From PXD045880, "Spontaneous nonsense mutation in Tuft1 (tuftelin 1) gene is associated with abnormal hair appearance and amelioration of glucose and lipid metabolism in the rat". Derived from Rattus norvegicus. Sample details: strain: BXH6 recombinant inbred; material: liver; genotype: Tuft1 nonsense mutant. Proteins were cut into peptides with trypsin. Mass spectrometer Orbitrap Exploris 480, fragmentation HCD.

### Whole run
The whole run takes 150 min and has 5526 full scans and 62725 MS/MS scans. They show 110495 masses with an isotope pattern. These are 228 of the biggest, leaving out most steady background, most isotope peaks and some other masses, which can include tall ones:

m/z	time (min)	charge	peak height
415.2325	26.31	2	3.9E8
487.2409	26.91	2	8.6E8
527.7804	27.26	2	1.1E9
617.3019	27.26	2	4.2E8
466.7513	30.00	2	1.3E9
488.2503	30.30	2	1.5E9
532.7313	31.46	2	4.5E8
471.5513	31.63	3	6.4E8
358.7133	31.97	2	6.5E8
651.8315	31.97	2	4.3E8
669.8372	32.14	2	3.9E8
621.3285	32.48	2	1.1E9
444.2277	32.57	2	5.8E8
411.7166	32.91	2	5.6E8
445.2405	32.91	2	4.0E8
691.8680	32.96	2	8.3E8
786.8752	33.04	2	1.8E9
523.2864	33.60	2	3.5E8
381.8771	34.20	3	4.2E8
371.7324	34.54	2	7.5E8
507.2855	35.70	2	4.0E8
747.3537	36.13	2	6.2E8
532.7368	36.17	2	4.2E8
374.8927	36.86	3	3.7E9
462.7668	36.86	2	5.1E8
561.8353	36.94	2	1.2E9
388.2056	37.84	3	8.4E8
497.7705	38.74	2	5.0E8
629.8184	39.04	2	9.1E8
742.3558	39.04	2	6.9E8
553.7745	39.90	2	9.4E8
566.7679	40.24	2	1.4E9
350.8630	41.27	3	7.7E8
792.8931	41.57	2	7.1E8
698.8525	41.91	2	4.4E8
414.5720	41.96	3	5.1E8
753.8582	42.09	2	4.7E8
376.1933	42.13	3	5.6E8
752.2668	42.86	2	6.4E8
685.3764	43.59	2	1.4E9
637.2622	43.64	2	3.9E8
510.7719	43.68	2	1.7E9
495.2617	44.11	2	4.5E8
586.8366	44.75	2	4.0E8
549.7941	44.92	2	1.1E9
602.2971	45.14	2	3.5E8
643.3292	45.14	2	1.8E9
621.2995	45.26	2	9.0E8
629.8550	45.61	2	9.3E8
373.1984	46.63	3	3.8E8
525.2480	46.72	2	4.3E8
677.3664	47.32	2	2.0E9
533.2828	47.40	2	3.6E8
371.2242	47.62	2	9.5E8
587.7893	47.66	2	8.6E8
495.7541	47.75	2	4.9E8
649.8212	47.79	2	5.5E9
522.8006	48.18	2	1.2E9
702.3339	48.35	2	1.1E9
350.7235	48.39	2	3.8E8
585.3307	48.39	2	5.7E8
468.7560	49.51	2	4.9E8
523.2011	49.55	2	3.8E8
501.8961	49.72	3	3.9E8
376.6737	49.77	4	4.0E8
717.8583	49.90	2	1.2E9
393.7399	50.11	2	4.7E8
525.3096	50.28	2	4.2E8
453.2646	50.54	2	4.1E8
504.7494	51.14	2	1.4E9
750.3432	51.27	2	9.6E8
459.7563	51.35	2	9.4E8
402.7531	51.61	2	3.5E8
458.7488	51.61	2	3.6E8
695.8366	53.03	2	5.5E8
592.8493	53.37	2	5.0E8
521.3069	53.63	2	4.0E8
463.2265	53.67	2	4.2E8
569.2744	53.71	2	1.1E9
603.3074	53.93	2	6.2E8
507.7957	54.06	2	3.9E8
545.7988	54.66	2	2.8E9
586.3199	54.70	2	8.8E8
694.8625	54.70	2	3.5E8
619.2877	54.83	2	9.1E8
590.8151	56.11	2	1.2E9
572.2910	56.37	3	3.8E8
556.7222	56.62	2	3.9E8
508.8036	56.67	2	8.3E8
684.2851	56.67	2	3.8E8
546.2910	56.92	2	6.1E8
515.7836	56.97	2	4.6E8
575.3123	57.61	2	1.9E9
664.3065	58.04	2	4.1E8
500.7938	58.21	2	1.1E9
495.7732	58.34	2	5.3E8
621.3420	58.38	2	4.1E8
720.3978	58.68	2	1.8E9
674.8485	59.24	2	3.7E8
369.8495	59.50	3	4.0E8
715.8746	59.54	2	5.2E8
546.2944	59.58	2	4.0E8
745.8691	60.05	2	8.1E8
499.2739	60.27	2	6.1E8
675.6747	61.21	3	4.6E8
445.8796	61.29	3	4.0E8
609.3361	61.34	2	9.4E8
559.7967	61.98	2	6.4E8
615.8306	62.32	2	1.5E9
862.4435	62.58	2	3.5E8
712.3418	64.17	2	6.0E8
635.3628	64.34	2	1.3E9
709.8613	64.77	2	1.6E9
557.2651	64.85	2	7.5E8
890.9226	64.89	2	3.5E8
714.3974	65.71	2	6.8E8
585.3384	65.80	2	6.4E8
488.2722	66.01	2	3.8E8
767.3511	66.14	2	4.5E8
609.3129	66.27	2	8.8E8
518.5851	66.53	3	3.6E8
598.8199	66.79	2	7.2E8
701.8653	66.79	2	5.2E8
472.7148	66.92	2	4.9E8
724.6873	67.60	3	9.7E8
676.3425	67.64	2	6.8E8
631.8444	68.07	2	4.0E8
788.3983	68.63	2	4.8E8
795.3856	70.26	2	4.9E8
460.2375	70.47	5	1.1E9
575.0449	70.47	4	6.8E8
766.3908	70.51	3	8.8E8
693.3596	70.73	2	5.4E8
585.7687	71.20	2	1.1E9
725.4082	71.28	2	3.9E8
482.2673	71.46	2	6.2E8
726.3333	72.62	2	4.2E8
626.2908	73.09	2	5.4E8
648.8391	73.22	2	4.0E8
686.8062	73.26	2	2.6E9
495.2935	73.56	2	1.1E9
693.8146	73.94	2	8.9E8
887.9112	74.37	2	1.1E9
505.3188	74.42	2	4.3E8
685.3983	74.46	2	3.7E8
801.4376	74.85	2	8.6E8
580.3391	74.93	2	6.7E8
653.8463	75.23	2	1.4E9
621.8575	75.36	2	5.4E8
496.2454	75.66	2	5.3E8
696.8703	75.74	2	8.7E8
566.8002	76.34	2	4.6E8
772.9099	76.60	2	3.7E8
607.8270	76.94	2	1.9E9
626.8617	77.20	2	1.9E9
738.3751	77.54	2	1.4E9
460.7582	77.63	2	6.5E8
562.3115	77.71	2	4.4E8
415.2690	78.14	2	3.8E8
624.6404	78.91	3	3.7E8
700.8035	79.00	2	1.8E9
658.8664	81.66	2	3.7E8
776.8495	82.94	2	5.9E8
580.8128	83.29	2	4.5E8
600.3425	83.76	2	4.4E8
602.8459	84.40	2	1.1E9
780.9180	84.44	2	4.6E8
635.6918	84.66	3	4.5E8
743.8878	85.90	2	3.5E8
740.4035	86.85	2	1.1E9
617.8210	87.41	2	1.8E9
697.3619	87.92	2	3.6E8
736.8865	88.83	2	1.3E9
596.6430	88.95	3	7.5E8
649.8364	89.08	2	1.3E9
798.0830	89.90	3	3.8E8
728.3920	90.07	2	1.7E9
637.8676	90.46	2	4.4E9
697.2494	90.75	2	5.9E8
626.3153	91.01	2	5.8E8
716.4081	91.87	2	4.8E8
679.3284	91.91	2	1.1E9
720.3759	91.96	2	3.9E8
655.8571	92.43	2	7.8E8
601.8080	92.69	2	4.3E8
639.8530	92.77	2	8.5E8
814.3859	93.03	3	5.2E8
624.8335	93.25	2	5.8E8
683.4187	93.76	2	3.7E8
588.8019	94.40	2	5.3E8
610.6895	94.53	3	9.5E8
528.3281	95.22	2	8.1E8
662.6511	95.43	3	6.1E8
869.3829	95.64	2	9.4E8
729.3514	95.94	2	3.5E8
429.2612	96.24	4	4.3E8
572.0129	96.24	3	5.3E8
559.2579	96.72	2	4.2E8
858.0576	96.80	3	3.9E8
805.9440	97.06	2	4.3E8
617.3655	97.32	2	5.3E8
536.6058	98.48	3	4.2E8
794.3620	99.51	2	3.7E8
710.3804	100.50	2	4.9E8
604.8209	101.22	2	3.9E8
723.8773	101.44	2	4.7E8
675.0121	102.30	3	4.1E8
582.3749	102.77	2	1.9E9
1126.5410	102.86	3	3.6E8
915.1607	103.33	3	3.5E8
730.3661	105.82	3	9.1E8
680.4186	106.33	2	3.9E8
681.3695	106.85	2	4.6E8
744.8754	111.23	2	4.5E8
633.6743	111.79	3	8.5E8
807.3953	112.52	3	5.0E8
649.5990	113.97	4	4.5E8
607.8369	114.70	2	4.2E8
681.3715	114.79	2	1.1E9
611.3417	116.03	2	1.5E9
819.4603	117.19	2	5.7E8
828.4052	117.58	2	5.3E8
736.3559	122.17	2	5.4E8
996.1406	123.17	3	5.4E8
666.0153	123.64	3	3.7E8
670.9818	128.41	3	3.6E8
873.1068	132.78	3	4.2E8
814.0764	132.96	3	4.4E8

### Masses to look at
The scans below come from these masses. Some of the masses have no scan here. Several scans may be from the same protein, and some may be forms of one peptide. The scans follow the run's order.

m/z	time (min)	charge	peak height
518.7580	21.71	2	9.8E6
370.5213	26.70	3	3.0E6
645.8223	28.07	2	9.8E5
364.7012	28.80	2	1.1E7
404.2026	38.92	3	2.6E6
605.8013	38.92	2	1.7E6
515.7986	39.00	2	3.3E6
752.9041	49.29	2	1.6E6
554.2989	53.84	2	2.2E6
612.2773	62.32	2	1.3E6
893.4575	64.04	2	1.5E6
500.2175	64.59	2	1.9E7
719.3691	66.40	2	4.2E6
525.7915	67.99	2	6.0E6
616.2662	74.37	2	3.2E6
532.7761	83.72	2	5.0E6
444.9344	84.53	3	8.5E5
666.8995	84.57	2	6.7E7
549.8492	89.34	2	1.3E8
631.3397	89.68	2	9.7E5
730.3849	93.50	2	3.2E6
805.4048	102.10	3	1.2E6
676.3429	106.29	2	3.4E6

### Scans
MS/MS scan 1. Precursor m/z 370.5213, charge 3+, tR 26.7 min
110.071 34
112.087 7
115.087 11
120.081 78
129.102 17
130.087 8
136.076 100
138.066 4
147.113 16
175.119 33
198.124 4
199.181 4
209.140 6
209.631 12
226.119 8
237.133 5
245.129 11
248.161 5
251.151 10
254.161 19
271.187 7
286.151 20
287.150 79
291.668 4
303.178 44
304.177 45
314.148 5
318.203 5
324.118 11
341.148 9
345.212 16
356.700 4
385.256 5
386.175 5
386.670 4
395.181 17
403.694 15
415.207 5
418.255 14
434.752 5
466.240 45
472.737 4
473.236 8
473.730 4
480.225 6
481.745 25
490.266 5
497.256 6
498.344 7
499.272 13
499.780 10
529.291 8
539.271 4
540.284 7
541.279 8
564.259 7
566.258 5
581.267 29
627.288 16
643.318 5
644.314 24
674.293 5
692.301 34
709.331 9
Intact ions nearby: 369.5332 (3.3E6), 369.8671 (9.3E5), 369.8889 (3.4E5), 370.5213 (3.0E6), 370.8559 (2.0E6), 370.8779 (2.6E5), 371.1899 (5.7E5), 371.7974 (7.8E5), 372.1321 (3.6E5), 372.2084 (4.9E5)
Fragment annotation:
immonium Y 136.076
b2-NH3 287.150
immonium F 120.081
b2 304.177
y3 466.240
y2 303.178
y5-NH3 692.301
y1 175.119
y4 581.267
y7²⁺ 481.745
b5 644.314
y2-NH3 286.151
internal RP 254.161
b5-NH3 627.288
y6²⁺ 403.694
y5 709.331
internal PQD 341.148
y7-NH3²⁺ 473.236
b4 529.291
internal PQ 226.119
immonium R-NH3 112.087
b5-NH3²⁺ 314.148
internal PQ-CO 198.124
y7-H2O²⁺ 472.737
Best candidate: FRPQDYQR (confident)

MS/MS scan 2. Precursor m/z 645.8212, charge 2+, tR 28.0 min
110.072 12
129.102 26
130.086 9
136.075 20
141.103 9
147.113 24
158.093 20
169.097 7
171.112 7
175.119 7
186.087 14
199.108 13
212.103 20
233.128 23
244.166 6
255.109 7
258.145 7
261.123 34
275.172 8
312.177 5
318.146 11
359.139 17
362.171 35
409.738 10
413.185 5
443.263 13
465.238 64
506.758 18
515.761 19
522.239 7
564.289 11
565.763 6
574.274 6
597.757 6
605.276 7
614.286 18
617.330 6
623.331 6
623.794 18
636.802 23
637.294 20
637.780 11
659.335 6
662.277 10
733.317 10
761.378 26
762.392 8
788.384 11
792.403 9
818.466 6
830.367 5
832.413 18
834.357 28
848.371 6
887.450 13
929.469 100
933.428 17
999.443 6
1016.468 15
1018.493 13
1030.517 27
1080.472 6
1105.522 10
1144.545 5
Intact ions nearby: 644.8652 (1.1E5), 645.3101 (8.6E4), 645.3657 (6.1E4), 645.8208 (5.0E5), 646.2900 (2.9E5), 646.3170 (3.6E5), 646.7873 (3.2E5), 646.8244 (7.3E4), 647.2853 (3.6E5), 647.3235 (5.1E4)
Fragment annotation:
y10 929.469
y10²⁺ 465.238
b3 362.171
b2 261.123
y11 1030.517
y1-H2O 129.102
y8 761.378
y1 147.113
a2 233.128
immonium Y 136.075
y11²⁺ 515.761
y11-H2O²⁺ 506.758
y9 832.413
b11 1016.468
y4 443.263
internal PT 199.108
y12²⁺ 564.289
y1-NH3 130.086
internal PA-CO 141.103
y2 275.172
internal PT-CO 171.112
internal PA 169.097
y2-NH3 258.145
b9 848.371
y6 617.330
b9-H2O 830.367
Best candidate: YPTPAGSSSPAQK (confident)

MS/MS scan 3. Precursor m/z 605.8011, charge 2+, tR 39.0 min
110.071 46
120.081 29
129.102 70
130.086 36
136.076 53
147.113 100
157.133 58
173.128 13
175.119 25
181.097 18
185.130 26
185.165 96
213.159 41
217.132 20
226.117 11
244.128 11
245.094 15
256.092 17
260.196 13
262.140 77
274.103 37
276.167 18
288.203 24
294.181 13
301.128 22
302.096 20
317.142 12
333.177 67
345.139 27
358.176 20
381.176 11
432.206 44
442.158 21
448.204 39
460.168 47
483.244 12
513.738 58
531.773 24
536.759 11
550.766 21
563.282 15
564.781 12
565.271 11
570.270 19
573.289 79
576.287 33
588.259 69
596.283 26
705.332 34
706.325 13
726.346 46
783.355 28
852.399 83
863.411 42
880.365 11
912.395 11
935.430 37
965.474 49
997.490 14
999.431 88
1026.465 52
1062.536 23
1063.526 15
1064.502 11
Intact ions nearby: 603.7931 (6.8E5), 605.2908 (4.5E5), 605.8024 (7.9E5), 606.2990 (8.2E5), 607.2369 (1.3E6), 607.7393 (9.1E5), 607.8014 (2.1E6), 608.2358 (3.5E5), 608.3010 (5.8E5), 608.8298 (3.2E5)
Fragment annotation:
y1 147.113
y1-H2O 129.102
y8²⁺ 513.738
a2 157.133
immonium Y 136.076
y8 1026.465
y6 726.346
immonium H 110.071
y7²⁺ 432.206
y7 863.411
y1-NH3 130.086
b2 185.130
y9²⁺ 570.270
y5 563.282
b9 1064.502
b6-H2O²⁺ 381.176
Best candidate: AIYHYMEGVK (confident)

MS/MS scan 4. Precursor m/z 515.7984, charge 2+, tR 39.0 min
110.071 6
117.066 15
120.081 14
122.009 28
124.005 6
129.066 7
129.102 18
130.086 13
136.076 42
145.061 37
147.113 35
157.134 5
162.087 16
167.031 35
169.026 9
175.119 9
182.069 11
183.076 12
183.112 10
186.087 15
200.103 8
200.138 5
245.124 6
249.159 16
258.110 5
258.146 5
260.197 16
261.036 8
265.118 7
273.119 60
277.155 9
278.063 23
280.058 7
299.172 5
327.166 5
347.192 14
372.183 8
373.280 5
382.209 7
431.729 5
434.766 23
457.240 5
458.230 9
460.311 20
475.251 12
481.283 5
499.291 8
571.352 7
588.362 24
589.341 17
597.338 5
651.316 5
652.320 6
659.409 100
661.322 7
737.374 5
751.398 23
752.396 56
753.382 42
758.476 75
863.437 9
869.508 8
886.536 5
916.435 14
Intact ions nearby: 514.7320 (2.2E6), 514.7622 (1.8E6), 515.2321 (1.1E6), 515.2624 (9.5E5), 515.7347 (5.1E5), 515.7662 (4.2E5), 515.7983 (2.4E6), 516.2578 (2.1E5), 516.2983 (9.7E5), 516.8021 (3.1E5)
Fragment annotation:
y6 659.409
y7 758.476
b3 273.119
b8-H2O 753.382
b2 145.061
y1 147.113
y8-H2O²⁺ 434.766
y4 460.311
y1-H2O 129.102
y2 260.197
a2 117.066
internal GQ 186.087
y1-NH3 130.086
internal AQ 200.103
y8-NH3 869.508
a3 245.124
y3 373.280
internal QVA 299.172
y8 886.536
Best candidate: SGQVAQSILK (confident)

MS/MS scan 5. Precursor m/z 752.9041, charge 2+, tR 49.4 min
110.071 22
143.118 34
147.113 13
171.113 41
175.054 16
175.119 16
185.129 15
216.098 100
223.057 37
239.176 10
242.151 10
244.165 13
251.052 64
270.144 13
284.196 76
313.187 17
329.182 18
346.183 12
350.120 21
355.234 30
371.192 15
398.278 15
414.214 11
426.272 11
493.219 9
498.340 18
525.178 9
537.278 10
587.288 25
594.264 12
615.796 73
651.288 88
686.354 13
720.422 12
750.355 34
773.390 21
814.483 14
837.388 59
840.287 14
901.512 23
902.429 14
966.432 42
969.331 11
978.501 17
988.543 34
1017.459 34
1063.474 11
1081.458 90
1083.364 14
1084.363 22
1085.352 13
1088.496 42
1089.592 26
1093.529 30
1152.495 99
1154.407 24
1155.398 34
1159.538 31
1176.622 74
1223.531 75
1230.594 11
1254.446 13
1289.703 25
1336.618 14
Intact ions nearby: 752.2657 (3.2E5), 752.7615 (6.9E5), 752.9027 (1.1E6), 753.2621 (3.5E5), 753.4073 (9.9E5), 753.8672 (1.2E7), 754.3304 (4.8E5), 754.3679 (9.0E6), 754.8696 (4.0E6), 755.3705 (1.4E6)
Fragment annotation:
b2 216.098
y11 1176.622
y9 988.543
y10 1089.592
y12 1289.703
y8 901.512
y4 498.340
b3 329.182
y1 175.119
y7 814.483
Best candidate: SQISTSSSQTPLLR (confident)
Further peaks fit a co-eluting peptide: GILAADESVGTM[Oxidation]GNR/2 at m/z 753.87, with b2 171.113, b3 284.196, y3 346.183, b4 355.234, b5 426.272, y4 493.219, y5 594.264, y6 651.288, y7 750.355, y8 837.388, y9 966.432, y10 1081.458, y11 1152.495, y12 1223.531, y13 1336.618

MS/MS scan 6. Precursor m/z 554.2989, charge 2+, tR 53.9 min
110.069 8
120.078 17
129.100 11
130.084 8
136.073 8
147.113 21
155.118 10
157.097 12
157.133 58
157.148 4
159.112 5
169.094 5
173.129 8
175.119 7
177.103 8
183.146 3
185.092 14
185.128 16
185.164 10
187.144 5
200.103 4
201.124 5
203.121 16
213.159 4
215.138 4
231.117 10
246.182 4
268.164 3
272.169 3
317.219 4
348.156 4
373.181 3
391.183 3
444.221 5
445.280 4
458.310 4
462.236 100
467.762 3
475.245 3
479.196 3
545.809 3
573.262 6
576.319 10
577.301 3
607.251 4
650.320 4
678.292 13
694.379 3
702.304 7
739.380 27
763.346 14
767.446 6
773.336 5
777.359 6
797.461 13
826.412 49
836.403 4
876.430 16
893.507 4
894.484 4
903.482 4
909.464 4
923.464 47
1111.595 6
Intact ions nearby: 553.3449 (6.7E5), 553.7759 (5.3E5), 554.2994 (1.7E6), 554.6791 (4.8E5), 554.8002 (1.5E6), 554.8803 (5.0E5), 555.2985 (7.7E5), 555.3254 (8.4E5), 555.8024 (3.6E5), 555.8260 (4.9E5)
Fragment annotation:
y8²⁺ 462.236
a2 157.133
y7 826.412
y8 923.464
y6 739.380
y1 147.113
b2 185.128
internal PS 185.092
internal PSYMQA 678.292
internal PS-CO 157.097
y5 576.319
immonium Y 136.073
y1-NH3 130.084
internal PSY 348.156
internal PSYMQ 607.251
y4 445.280
y3 317.219
internal QA 200.103
y2 246.182
internal PSYM 479.196
Best candidate: AIPSYMQAVK (confident)

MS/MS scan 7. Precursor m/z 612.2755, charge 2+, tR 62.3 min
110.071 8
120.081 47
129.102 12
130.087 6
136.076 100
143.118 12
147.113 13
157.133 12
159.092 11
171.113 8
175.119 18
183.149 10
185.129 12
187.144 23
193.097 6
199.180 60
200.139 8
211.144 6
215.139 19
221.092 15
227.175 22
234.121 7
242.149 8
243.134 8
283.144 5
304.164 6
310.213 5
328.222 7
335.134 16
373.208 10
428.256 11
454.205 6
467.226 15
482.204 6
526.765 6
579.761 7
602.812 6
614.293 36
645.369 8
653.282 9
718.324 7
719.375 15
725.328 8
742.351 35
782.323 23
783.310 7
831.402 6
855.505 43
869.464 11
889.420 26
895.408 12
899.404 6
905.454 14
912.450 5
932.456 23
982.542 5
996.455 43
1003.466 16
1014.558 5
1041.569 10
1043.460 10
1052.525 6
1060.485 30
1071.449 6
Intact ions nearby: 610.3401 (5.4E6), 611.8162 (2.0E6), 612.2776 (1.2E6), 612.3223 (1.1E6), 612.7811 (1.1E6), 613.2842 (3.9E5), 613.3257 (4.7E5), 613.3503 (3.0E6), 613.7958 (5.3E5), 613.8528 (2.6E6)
Fragment annotation:
immonium Y 136.076
immonium F 120.081
y4 614.293
y5 742.351
y8 1060.485
y6 889.420
y1 175.119
b3 335.134
y7 1003.466
b2 221.092
y3 467.226
y8-NH3 1043.460
y5-NH3 725.328
a2 193.097
a4 454.205
b4 482.204
y2 304.164
Best candidate: YGNFQFYER (confident)

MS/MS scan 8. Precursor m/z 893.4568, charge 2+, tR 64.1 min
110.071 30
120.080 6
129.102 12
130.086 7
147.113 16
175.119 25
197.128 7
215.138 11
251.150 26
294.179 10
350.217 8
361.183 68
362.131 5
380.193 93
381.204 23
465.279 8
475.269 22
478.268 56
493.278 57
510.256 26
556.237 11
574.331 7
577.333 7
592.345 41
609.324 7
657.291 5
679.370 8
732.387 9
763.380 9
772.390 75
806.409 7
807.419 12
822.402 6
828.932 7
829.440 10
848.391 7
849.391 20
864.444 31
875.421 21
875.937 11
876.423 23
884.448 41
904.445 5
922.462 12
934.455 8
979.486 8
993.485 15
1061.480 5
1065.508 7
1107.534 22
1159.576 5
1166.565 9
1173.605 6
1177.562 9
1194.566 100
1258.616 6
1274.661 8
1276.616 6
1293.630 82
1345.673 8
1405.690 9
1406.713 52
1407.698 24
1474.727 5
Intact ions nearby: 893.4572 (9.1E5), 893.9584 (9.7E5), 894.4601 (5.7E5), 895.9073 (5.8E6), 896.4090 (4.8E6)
Fragment annotation:
y11 1194.566
b3 380.193
y12 1293.630
y14²⁺ 772.390
b4 493.278
y13 1406.713
precursor-H2O²⁺ 884.448
b5 592.345
y8 864.444
immonium H 110.071
y4 510.256
internal IH 251.150
y10 1107.534
b4-H2O 475.269
y1 147.113
y9 993.485
b8 922.462
y7 807.419
y1-H2O 129.102
a2 215.138
y2 294.179
y15²⁺ 13C 829.440
y14-H2O²⁺ 763.380
b13 1405.690
b6 679.370
internal HLV 350.217
b9 979.486
a4 465.279
b5-H2O 574.331
y1-NH3 130.086
y5 609.324
y15²⁺ 828.932
immonium F 120.080
b8-H2O 904.445
b11-H2O 1159.576
b14-H2O 1474.727
Best candidate: EIHLVSNEGPTVESFK (confident)

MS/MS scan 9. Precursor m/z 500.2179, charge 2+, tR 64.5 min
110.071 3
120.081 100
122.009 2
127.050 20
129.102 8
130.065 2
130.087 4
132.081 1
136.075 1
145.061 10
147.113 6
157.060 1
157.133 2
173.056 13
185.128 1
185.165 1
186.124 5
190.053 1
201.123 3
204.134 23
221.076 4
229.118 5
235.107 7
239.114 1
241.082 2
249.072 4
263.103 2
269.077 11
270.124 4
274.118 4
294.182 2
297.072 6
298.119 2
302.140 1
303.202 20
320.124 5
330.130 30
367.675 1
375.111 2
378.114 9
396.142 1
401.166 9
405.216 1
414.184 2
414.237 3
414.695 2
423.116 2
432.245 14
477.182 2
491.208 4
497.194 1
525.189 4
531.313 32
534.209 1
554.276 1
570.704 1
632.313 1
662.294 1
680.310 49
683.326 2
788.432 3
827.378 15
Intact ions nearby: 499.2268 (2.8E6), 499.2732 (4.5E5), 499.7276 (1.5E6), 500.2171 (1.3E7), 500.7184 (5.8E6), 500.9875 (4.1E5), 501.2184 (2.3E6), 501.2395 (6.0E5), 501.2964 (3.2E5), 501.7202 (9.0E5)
Fragment annotation:
immonium F 120.081
y6 680.310
y5 531.313
y2 204.134
y3 303.202
y7 827.378
y4 432.245
b2 173.056
internal FC[Methylthio]-CO 269.077
a2 145.061
internal C[Methylthio]VE 378.114
y1-H2O 129.102
internal DF-CO 235.107
internal FC[Methylthio] 297.072
y1 147.113
y2-H2O 186.124
b3 320.124
internal VE 229.118
internal C[Methylthio]V-CO 221.076
internal C[Methylthio]V 249.072
precursor-H2O²⁺ 491.208
y1-NH3 130.087
y4-H2O 414.237
internal VE-CO 201.123
internal C[Methylthio]VEV 477.182
internal DF 263.103
internal FC[Methylthio]V 396.142
y6-H2O 662.294
Best candidate: GDFC[Methylthio]VEVGK (confident)

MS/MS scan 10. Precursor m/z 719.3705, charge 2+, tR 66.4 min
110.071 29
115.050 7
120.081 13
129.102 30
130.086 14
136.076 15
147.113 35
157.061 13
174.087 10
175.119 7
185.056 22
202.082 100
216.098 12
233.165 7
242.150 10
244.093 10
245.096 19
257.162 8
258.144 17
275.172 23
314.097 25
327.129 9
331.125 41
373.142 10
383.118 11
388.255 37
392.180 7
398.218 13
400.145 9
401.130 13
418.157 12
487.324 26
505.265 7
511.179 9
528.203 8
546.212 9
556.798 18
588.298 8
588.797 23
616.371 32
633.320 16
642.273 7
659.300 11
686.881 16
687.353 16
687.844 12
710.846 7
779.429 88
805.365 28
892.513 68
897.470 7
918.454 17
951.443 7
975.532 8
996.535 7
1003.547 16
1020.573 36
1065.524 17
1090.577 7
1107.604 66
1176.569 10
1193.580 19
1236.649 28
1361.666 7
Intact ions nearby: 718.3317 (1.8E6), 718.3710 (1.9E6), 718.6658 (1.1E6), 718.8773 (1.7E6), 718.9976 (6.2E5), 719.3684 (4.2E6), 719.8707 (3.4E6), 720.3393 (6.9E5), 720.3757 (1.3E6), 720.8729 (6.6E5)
Fragment annotation:
b2 202.082
y6 779.429
y7 892.513
y9 1107.604
b3 331.125
y3 388.255
y8 1020.573
y1 147.113
y5 616.371
y1-H2O 129.102
y10 1236.649
y4 487.324
b3-NH3 314.097
y2 275.172
b2-NH3 185.056
y2-NH3 258.144
y8-NH3 1003.547
immonium Y 136.076
y1-NH3 130.086
b4-NH3 401.130
b4 418.157
internal SQ 216.098
b6 659.300
internal QL 242.150
a2 174.087
internal NE 244.093
b5 546.212
b4-H2O 400.145
b5-H2O 528.203
y2-H2O 257.162
b6-NH3 642.273
internal YEV 392.180
y9-NH3 1090.577
precursor-NH3²⁺ 710.846
internal LYEV 505.265
Best candidate: SNESQLYEVLQK (confident)

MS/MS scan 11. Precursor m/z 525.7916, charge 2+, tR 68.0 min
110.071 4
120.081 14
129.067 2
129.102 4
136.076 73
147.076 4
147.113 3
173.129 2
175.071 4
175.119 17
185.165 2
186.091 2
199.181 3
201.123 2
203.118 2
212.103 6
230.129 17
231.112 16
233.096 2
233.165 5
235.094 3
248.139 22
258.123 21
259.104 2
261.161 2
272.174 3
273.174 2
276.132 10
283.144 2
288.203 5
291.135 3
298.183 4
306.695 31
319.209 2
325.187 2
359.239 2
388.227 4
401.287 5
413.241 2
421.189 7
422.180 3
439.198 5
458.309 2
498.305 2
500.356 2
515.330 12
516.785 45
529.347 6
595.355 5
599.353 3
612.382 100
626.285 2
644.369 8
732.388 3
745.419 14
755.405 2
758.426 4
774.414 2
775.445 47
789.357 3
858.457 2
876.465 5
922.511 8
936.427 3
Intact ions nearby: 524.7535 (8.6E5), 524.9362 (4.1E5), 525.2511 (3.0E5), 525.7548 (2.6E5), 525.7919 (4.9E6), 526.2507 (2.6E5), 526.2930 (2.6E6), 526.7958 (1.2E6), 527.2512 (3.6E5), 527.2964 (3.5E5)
Fragment annotation:
y5 612.382
immonium Y 136.076
y6 775.445
precursor-H2O²⁺ 516.785
y5²⁺ 306.695
a2 248.139
b2-H2O 258.123
y1 175.119
immonium F 120.081
y4 515.330
b2 276.132
y7 922.511
b3-H2O 421.189
internal PN 212.103
y2 288.203
y5-NH3 595.355
b7 876.465
y3 401.287
b3 439.198
y6²⁺ 388.227
y6-NH3 758.426
y5-NH3²⁺ 298.183
b7-H2O 858.457
internal PNL 325.187
b2-NH3 259.104
y4-NH3 498.305
Best candidate: QFYPNLIR (confident)

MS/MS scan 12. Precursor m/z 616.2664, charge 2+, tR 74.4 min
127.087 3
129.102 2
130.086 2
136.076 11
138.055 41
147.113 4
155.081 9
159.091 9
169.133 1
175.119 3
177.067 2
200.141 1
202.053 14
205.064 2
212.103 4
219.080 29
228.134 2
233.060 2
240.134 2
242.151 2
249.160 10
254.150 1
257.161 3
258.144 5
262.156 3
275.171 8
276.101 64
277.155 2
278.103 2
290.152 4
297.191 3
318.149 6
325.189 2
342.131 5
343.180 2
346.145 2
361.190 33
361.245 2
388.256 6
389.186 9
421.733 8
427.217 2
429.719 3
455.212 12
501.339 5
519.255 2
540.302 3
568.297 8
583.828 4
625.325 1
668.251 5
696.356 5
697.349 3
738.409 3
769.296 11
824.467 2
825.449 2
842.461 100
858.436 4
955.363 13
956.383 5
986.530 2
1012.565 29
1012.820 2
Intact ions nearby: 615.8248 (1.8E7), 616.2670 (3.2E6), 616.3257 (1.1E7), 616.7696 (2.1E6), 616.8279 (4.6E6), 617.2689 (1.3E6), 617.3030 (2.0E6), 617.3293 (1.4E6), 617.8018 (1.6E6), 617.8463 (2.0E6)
Fragment annotation:
y6 769.296
immonium Y 136.076
a2 249.160
immonium W 159.091
y5 668.251
y1 175.119
b2 277.155
y4 519.255
Best candidate: YLWTC[Methylthio]TQDR (leaning)
Further peaks fit a co-eluting peptide: AM[Oxidation]GLPEDLIQK/2 at m/z 615.83, with y1 147.113, b2 219.080, y2 275.171, b3 276.101, y3 388.256, b4 389.186, y4 501.339, y7 842.461, y9 1012.565

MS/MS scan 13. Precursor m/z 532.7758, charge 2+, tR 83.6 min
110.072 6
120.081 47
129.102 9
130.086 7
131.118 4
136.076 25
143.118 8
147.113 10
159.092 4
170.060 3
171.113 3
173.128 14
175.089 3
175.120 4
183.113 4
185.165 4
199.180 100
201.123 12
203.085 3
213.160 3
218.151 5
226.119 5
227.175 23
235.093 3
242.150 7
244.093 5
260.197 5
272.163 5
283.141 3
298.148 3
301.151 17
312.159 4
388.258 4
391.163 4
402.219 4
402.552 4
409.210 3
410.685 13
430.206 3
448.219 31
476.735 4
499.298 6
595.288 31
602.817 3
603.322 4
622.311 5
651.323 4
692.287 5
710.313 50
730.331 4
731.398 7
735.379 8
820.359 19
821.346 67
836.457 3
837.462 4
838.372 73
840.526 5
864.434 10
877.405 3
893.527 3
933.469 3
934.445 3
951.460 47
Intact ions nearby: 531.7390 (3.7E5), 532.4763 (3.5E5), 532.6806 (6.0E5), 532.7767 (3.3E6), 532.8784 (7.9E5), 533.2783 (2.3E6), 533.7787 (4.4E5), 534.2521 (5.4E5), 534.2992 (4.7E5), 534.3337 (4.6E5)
Fragment annotation:
y8 951.460
a2 173.128
b2 201.123
y1 147.113
y7 864.434
y1-H2O 129.102
y6 735.379
y1-NH3 130.086
y2 260.197
y5 622.311
b3-H2O 312.159
b2-H2O 183.113
y8-H2O 933.469
y8-NH3 934.445
Best candidate: LSELC[Methylthio]NVLK (confident)

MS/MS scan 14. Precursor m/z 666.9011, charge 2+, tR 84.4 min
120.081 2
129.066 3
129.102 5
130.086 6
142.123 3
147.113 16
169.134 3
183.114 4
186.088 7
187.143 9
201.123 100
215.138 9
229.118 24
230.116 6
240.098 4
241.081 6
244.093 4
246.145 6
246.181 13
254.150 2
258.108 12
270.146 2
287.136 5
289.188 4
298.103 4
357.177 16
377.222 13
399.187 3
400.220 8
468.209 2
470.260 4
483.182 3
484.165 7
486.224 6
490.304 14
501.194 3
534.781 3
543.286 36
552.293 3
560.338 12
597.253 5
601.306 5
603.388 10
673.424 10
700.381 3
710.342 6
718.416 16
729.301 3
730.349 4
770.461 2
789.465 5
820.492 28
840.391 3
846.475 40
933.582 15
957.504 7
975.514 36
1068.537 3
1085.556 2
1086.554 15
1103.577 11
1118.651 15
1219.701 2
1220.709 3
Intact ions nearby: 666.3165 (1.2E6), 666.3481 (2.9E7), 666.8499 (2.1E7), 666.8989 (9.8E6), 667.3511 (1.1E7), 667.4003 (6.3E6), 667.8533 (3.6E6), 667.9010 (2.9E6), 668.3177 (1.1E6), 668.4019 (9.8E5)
Fragment annotation:
y8 820.492
y1 147.113
y11 1118.651
y9 933.582
y2 246.181
y6 560.338
y7 673.424
a2 187.143
b2 215.138
b4 400.220
b10-NH3 957.504
y1-NH3 130.086
y1-H2O 129.102
internal TGQ 287.136
y12 13C 1220.709
y12 1219.701
b3-H2O 254.150
immonium F 120.081
Best candidate: LTGQIFLGGSIVK (confident)

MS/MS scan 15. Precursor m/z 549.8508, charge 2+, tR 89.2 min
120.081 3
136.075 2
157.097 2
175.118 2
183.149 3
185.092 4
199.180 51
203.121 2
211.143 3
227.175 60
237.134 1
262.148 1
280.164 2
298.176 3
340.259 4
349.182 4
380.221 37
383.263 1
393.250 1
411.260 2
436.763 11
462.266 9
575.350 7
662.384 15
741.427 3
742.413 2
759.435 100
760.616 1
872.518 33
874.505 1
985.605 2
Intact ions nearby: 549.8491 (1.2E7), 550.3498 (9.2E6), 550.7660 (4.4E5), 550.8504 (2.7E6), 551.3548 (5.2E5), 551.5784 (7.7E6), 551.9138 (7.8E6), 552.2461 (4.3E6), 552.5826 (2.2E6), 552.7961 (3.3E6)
Fragment annotation:
y7 759.435
b2 227.175
a2 199.180
y7²⁺ 380.221
y8 872.518
y6 662.384
y8²⁺ 436.763
y4 462.266
y5 575.350
y3 349.182
internal PS 185.092
b3 340.259
internal LPS 298.176
internal LP-CO 183.149
internal LP 211.143
y7-H2O 741.427
y1 175.118
internal ILPS 411.260
y7-NH3 742.413
internal LPS-H2O 280.164
internal PS-CO 157.097
y9 985.605
y2 262.148
Best candidate: LILPSIISSR (confident)

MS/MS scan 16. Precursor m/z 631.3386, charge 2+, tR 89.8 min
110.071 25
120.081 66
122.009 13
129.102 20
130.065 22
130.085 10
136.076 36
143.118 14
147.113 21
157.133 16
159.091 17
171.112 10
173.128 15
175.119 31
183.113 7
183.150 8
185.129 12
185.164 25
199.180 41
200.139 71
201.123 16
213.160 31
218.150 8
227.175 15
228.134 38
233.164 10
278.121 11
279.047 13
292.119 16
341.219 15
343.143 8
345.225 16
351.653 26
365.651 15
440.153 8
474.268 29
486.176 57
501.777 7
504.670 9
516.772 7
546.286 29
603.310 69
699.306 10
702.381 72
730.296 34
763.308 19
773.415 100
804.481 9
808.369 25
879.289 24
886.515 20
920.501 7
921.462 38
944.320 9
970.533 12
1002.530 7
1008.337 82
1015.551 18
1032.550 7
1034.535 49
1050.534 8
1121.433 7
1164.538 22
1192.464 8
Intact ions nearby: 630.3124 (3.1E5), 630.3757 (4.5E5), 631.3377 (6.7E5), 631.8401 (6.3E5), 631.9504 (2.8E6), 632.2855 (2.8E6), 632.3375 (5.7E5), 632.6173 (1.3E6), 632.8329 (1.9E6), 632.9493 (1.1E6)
Fragment annotation:
a2 200.139
y10 1034.535
y9 921.462
b2 228.134
y6 546.286
y8 808.369
y1 147.113
y1-H2O 129.102
b3 341.219
y1-NH3 130.085
Best candidate: NIIIC[Methylthio]LPTGSGK (confident)

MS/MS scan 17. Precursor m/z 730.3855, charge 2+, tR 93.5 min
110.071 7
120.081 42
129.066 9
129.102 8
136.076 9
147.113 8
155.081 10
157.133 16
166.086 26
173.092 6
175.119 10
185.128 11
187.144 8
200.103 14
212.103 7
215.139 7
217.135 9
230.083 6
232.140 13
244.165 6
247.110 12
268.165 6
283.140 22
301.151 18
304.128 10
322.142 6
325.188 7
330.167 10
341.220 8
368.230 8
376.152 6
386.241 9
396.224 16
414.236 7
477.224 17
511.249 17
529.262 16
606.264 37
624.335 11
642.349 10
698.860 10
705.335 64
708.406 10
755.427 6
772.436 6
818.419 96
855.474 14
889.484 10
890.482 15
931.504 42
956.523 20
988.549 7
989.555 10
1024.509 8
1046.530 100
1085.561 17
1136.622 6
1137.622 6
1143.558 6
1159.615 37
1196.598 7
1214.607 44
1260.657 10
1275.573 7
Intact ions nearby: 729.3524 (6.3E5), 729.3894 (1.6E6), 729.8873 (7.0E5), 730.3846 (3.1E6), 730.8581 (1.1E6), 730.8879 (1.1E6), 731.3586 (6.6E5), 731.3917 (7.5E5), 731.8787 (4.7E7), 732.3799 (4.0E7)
Fragment annotation:
y9 1046.530
y7 818.419
y6 705.335
y8 931.504
y5 606.264
y10 1159.615
b4-H2O 283.140
b4 301.151
b6-H2O 511.249
y4 477.224
b5-H2O 396.224
b6 529.262
b3 200.103
y2 232.140
b7-H2O 624.335
y11 1260.657
y1 175.119
internal TLD 330.167
b7 642.349
internal AT-H2O 155.081
a5 386.241
b2 129.066
internal TL-CO 187.144
internal TL 215.139
b5 414.236
internal AT 173.092
b8 755.427
Best candidate: AGATLDILVENMGR (confident)
Further peaks fit a co-eluting peptide: VM[Oxidation]EETFSYLLGR/2 at m/z 730.85, with b2 247.110, b3 376.152, y6 708.406, y7 855.474, y8 956.523, y9 1085.561, y10 1214.607

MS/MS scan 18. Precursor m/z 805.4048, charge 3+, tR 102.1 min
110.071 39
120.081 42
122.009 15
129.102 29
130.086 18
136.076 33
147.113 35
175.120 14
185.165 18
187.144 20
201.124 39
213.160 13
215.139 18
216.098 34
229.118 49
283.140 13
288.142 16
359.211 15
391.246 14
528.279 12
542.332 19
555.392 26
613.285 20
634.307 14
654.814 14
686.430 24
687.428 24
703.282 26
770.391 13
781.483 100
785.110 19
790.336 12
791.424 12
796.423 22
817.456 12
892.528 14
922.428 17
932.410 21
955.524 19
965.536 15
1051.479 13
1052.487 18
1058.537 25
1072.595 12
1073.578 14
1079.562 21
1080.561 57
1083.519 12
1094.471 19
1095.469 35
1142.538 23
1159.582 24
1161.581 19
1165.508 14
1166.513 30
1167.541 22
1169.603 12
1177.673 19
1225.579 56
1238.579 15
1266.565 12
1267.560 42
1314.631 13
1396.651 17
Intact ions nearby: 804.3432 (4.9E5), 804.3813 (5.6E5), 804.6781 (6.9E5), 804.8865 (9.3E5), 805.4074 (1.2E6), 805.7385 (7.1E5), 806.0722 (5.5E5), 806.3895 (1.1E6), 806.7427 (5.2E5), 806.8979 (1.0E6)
Fragment annotation:
y7 781.483
y1 147.113
y1-H2O 129.102
y5 555.392
y9 1058.537
y10 1159.582
b11 1142.538
y1-NH3 130.086
b12-NH3 1238.579
y8-NH3 892.528
y7²⁺ 391.246
b4-H2O 283.140
b6 528.279
Best candidate: GGSVQVLEDQELTC[Methylthio]QPEPLVVK (fairly confident)

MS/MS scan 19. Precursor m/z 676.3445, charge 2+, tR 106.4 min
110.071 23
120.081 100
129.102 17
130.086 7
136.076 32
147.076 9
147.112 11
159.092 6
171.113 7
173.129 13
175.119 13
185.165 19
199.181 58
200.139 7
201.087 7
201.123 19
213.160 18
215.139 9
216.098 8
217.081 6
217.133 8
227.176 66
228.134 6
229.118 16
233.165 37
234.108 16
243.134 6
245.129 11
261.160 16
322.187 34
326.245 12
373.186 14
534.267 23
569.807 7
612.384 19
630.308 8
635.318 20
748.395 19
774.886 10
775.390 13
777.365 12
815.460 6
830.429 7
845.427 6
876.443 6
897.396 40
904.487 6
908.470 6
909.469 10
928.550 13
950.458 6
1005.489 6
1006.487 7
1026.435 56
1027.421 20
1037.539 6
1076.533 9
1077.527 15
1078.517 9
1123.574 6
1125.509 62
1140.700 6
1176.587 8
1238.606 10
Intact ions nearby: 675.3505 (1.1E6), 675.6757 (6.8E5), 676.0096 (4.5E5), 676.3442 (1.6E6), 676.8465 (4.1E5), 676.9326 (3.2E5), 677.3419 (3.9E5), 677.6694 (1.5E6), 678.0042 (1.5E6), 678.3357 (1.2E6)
Fragment annotation:
immonium F 120.081
b2 227.176
y9 1125.509
a2 199.181
y8 1026.435
y7 897.396
y2 322.187
y4 534.267
y5 635.318
internal LV-CO 185.165
internal VE-CO 201.123
y6 748.395
internal LV 213.160
internal VE 229.118
y1 175.119
b3 326.245
y10 1238.606
internal LT 215.139
Best candidate: ILVEC[Methylthio]LTPDFR (confident)

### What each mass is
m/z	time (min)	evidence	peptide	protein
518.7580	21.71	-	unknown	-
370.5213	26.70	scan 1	FRPQDYQR	Thtpa
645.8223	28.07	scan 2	YPTPAGSSSPAQK	Parp9
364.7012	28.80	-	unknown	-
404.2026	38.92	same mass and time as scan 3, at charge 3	AIYHYMEGVK	Ifit2
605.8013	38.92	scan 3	AIYHYMEGVK	Ifit2
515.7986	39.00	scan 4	SGQVAQSILK	Parp9
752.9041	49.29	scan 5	SQISTSSSQTPLLR	Hmox1
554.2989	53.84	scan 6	AIPSYMQAVK	Ipo4
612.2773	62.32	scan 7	YGNFQFYER	Ifit2
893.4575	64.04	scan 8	EIHLVSNEGPTVESFK	Parp9
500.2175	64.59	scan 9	GDFC[Methylthio]VEVGK	Nme3
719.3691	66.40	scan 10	SNESQLYEVLQK	Parp9
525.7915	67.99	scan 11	QFYPNLIR	Selenbp1
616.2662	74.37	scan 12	YLWTC[Methylthio]TQDR (uncertain)	Parp9, if the peptide is right
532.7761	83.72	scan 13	LSELC[Methylthio]NVLK	Ipo4
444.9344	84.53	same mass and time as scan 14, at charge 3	LTGQIFLGGSIVK	Selenbp1
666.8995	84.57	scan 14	LTGQIFLGGSIVK	Selenbp1
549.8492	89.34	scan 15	LILPSIISSR	Selenbp1
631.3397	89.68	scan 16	NIIIC[Methylthio]LPTGSGK	Ifih1
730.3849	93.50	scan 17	AGATLDILVENMGR	Glb1
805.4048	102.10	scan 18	GGSVQVLEDQELTC[Methylthio]QPEPLVVK	Selenbp1
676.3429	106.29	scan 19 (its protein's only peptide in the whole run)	ILVEC[Methylthio]LTPDFR	Lias (rests on one peptide)

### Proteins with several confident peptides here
- Scans 2, 4, 8 and 10: 4 peptides of Poly (ADP-ribose) polymerase family, member 9 (Parp9, A0A8I6AD67). These scans cover residues 141-152, 162-174, 340-355 and 416-425 of its 930 residues. Scan 12 may belong here too.
- Scans 3 and 7: 2 peptides of Interferon-induced protein with tetratricopeptide repeats 2 (Ifit2, F7EKC1). These scans cover residues 380-388 and 394-403 of its 471 residues.
- Scans 6 and 13: 2 peptides of Importin 4 (Predicted), isoform CRA_b (Ipo4, A6KH24). These scans cover residues 752-761 and 794-802 of its 1081 residues.
- Scans 11, 14, 15 and 18: 4 peptides of Methanethiol oxidase (Selenbp1, Q8VIF7). These scans cover residues 94-103, 345-379 and 412-419 of its 472 residues.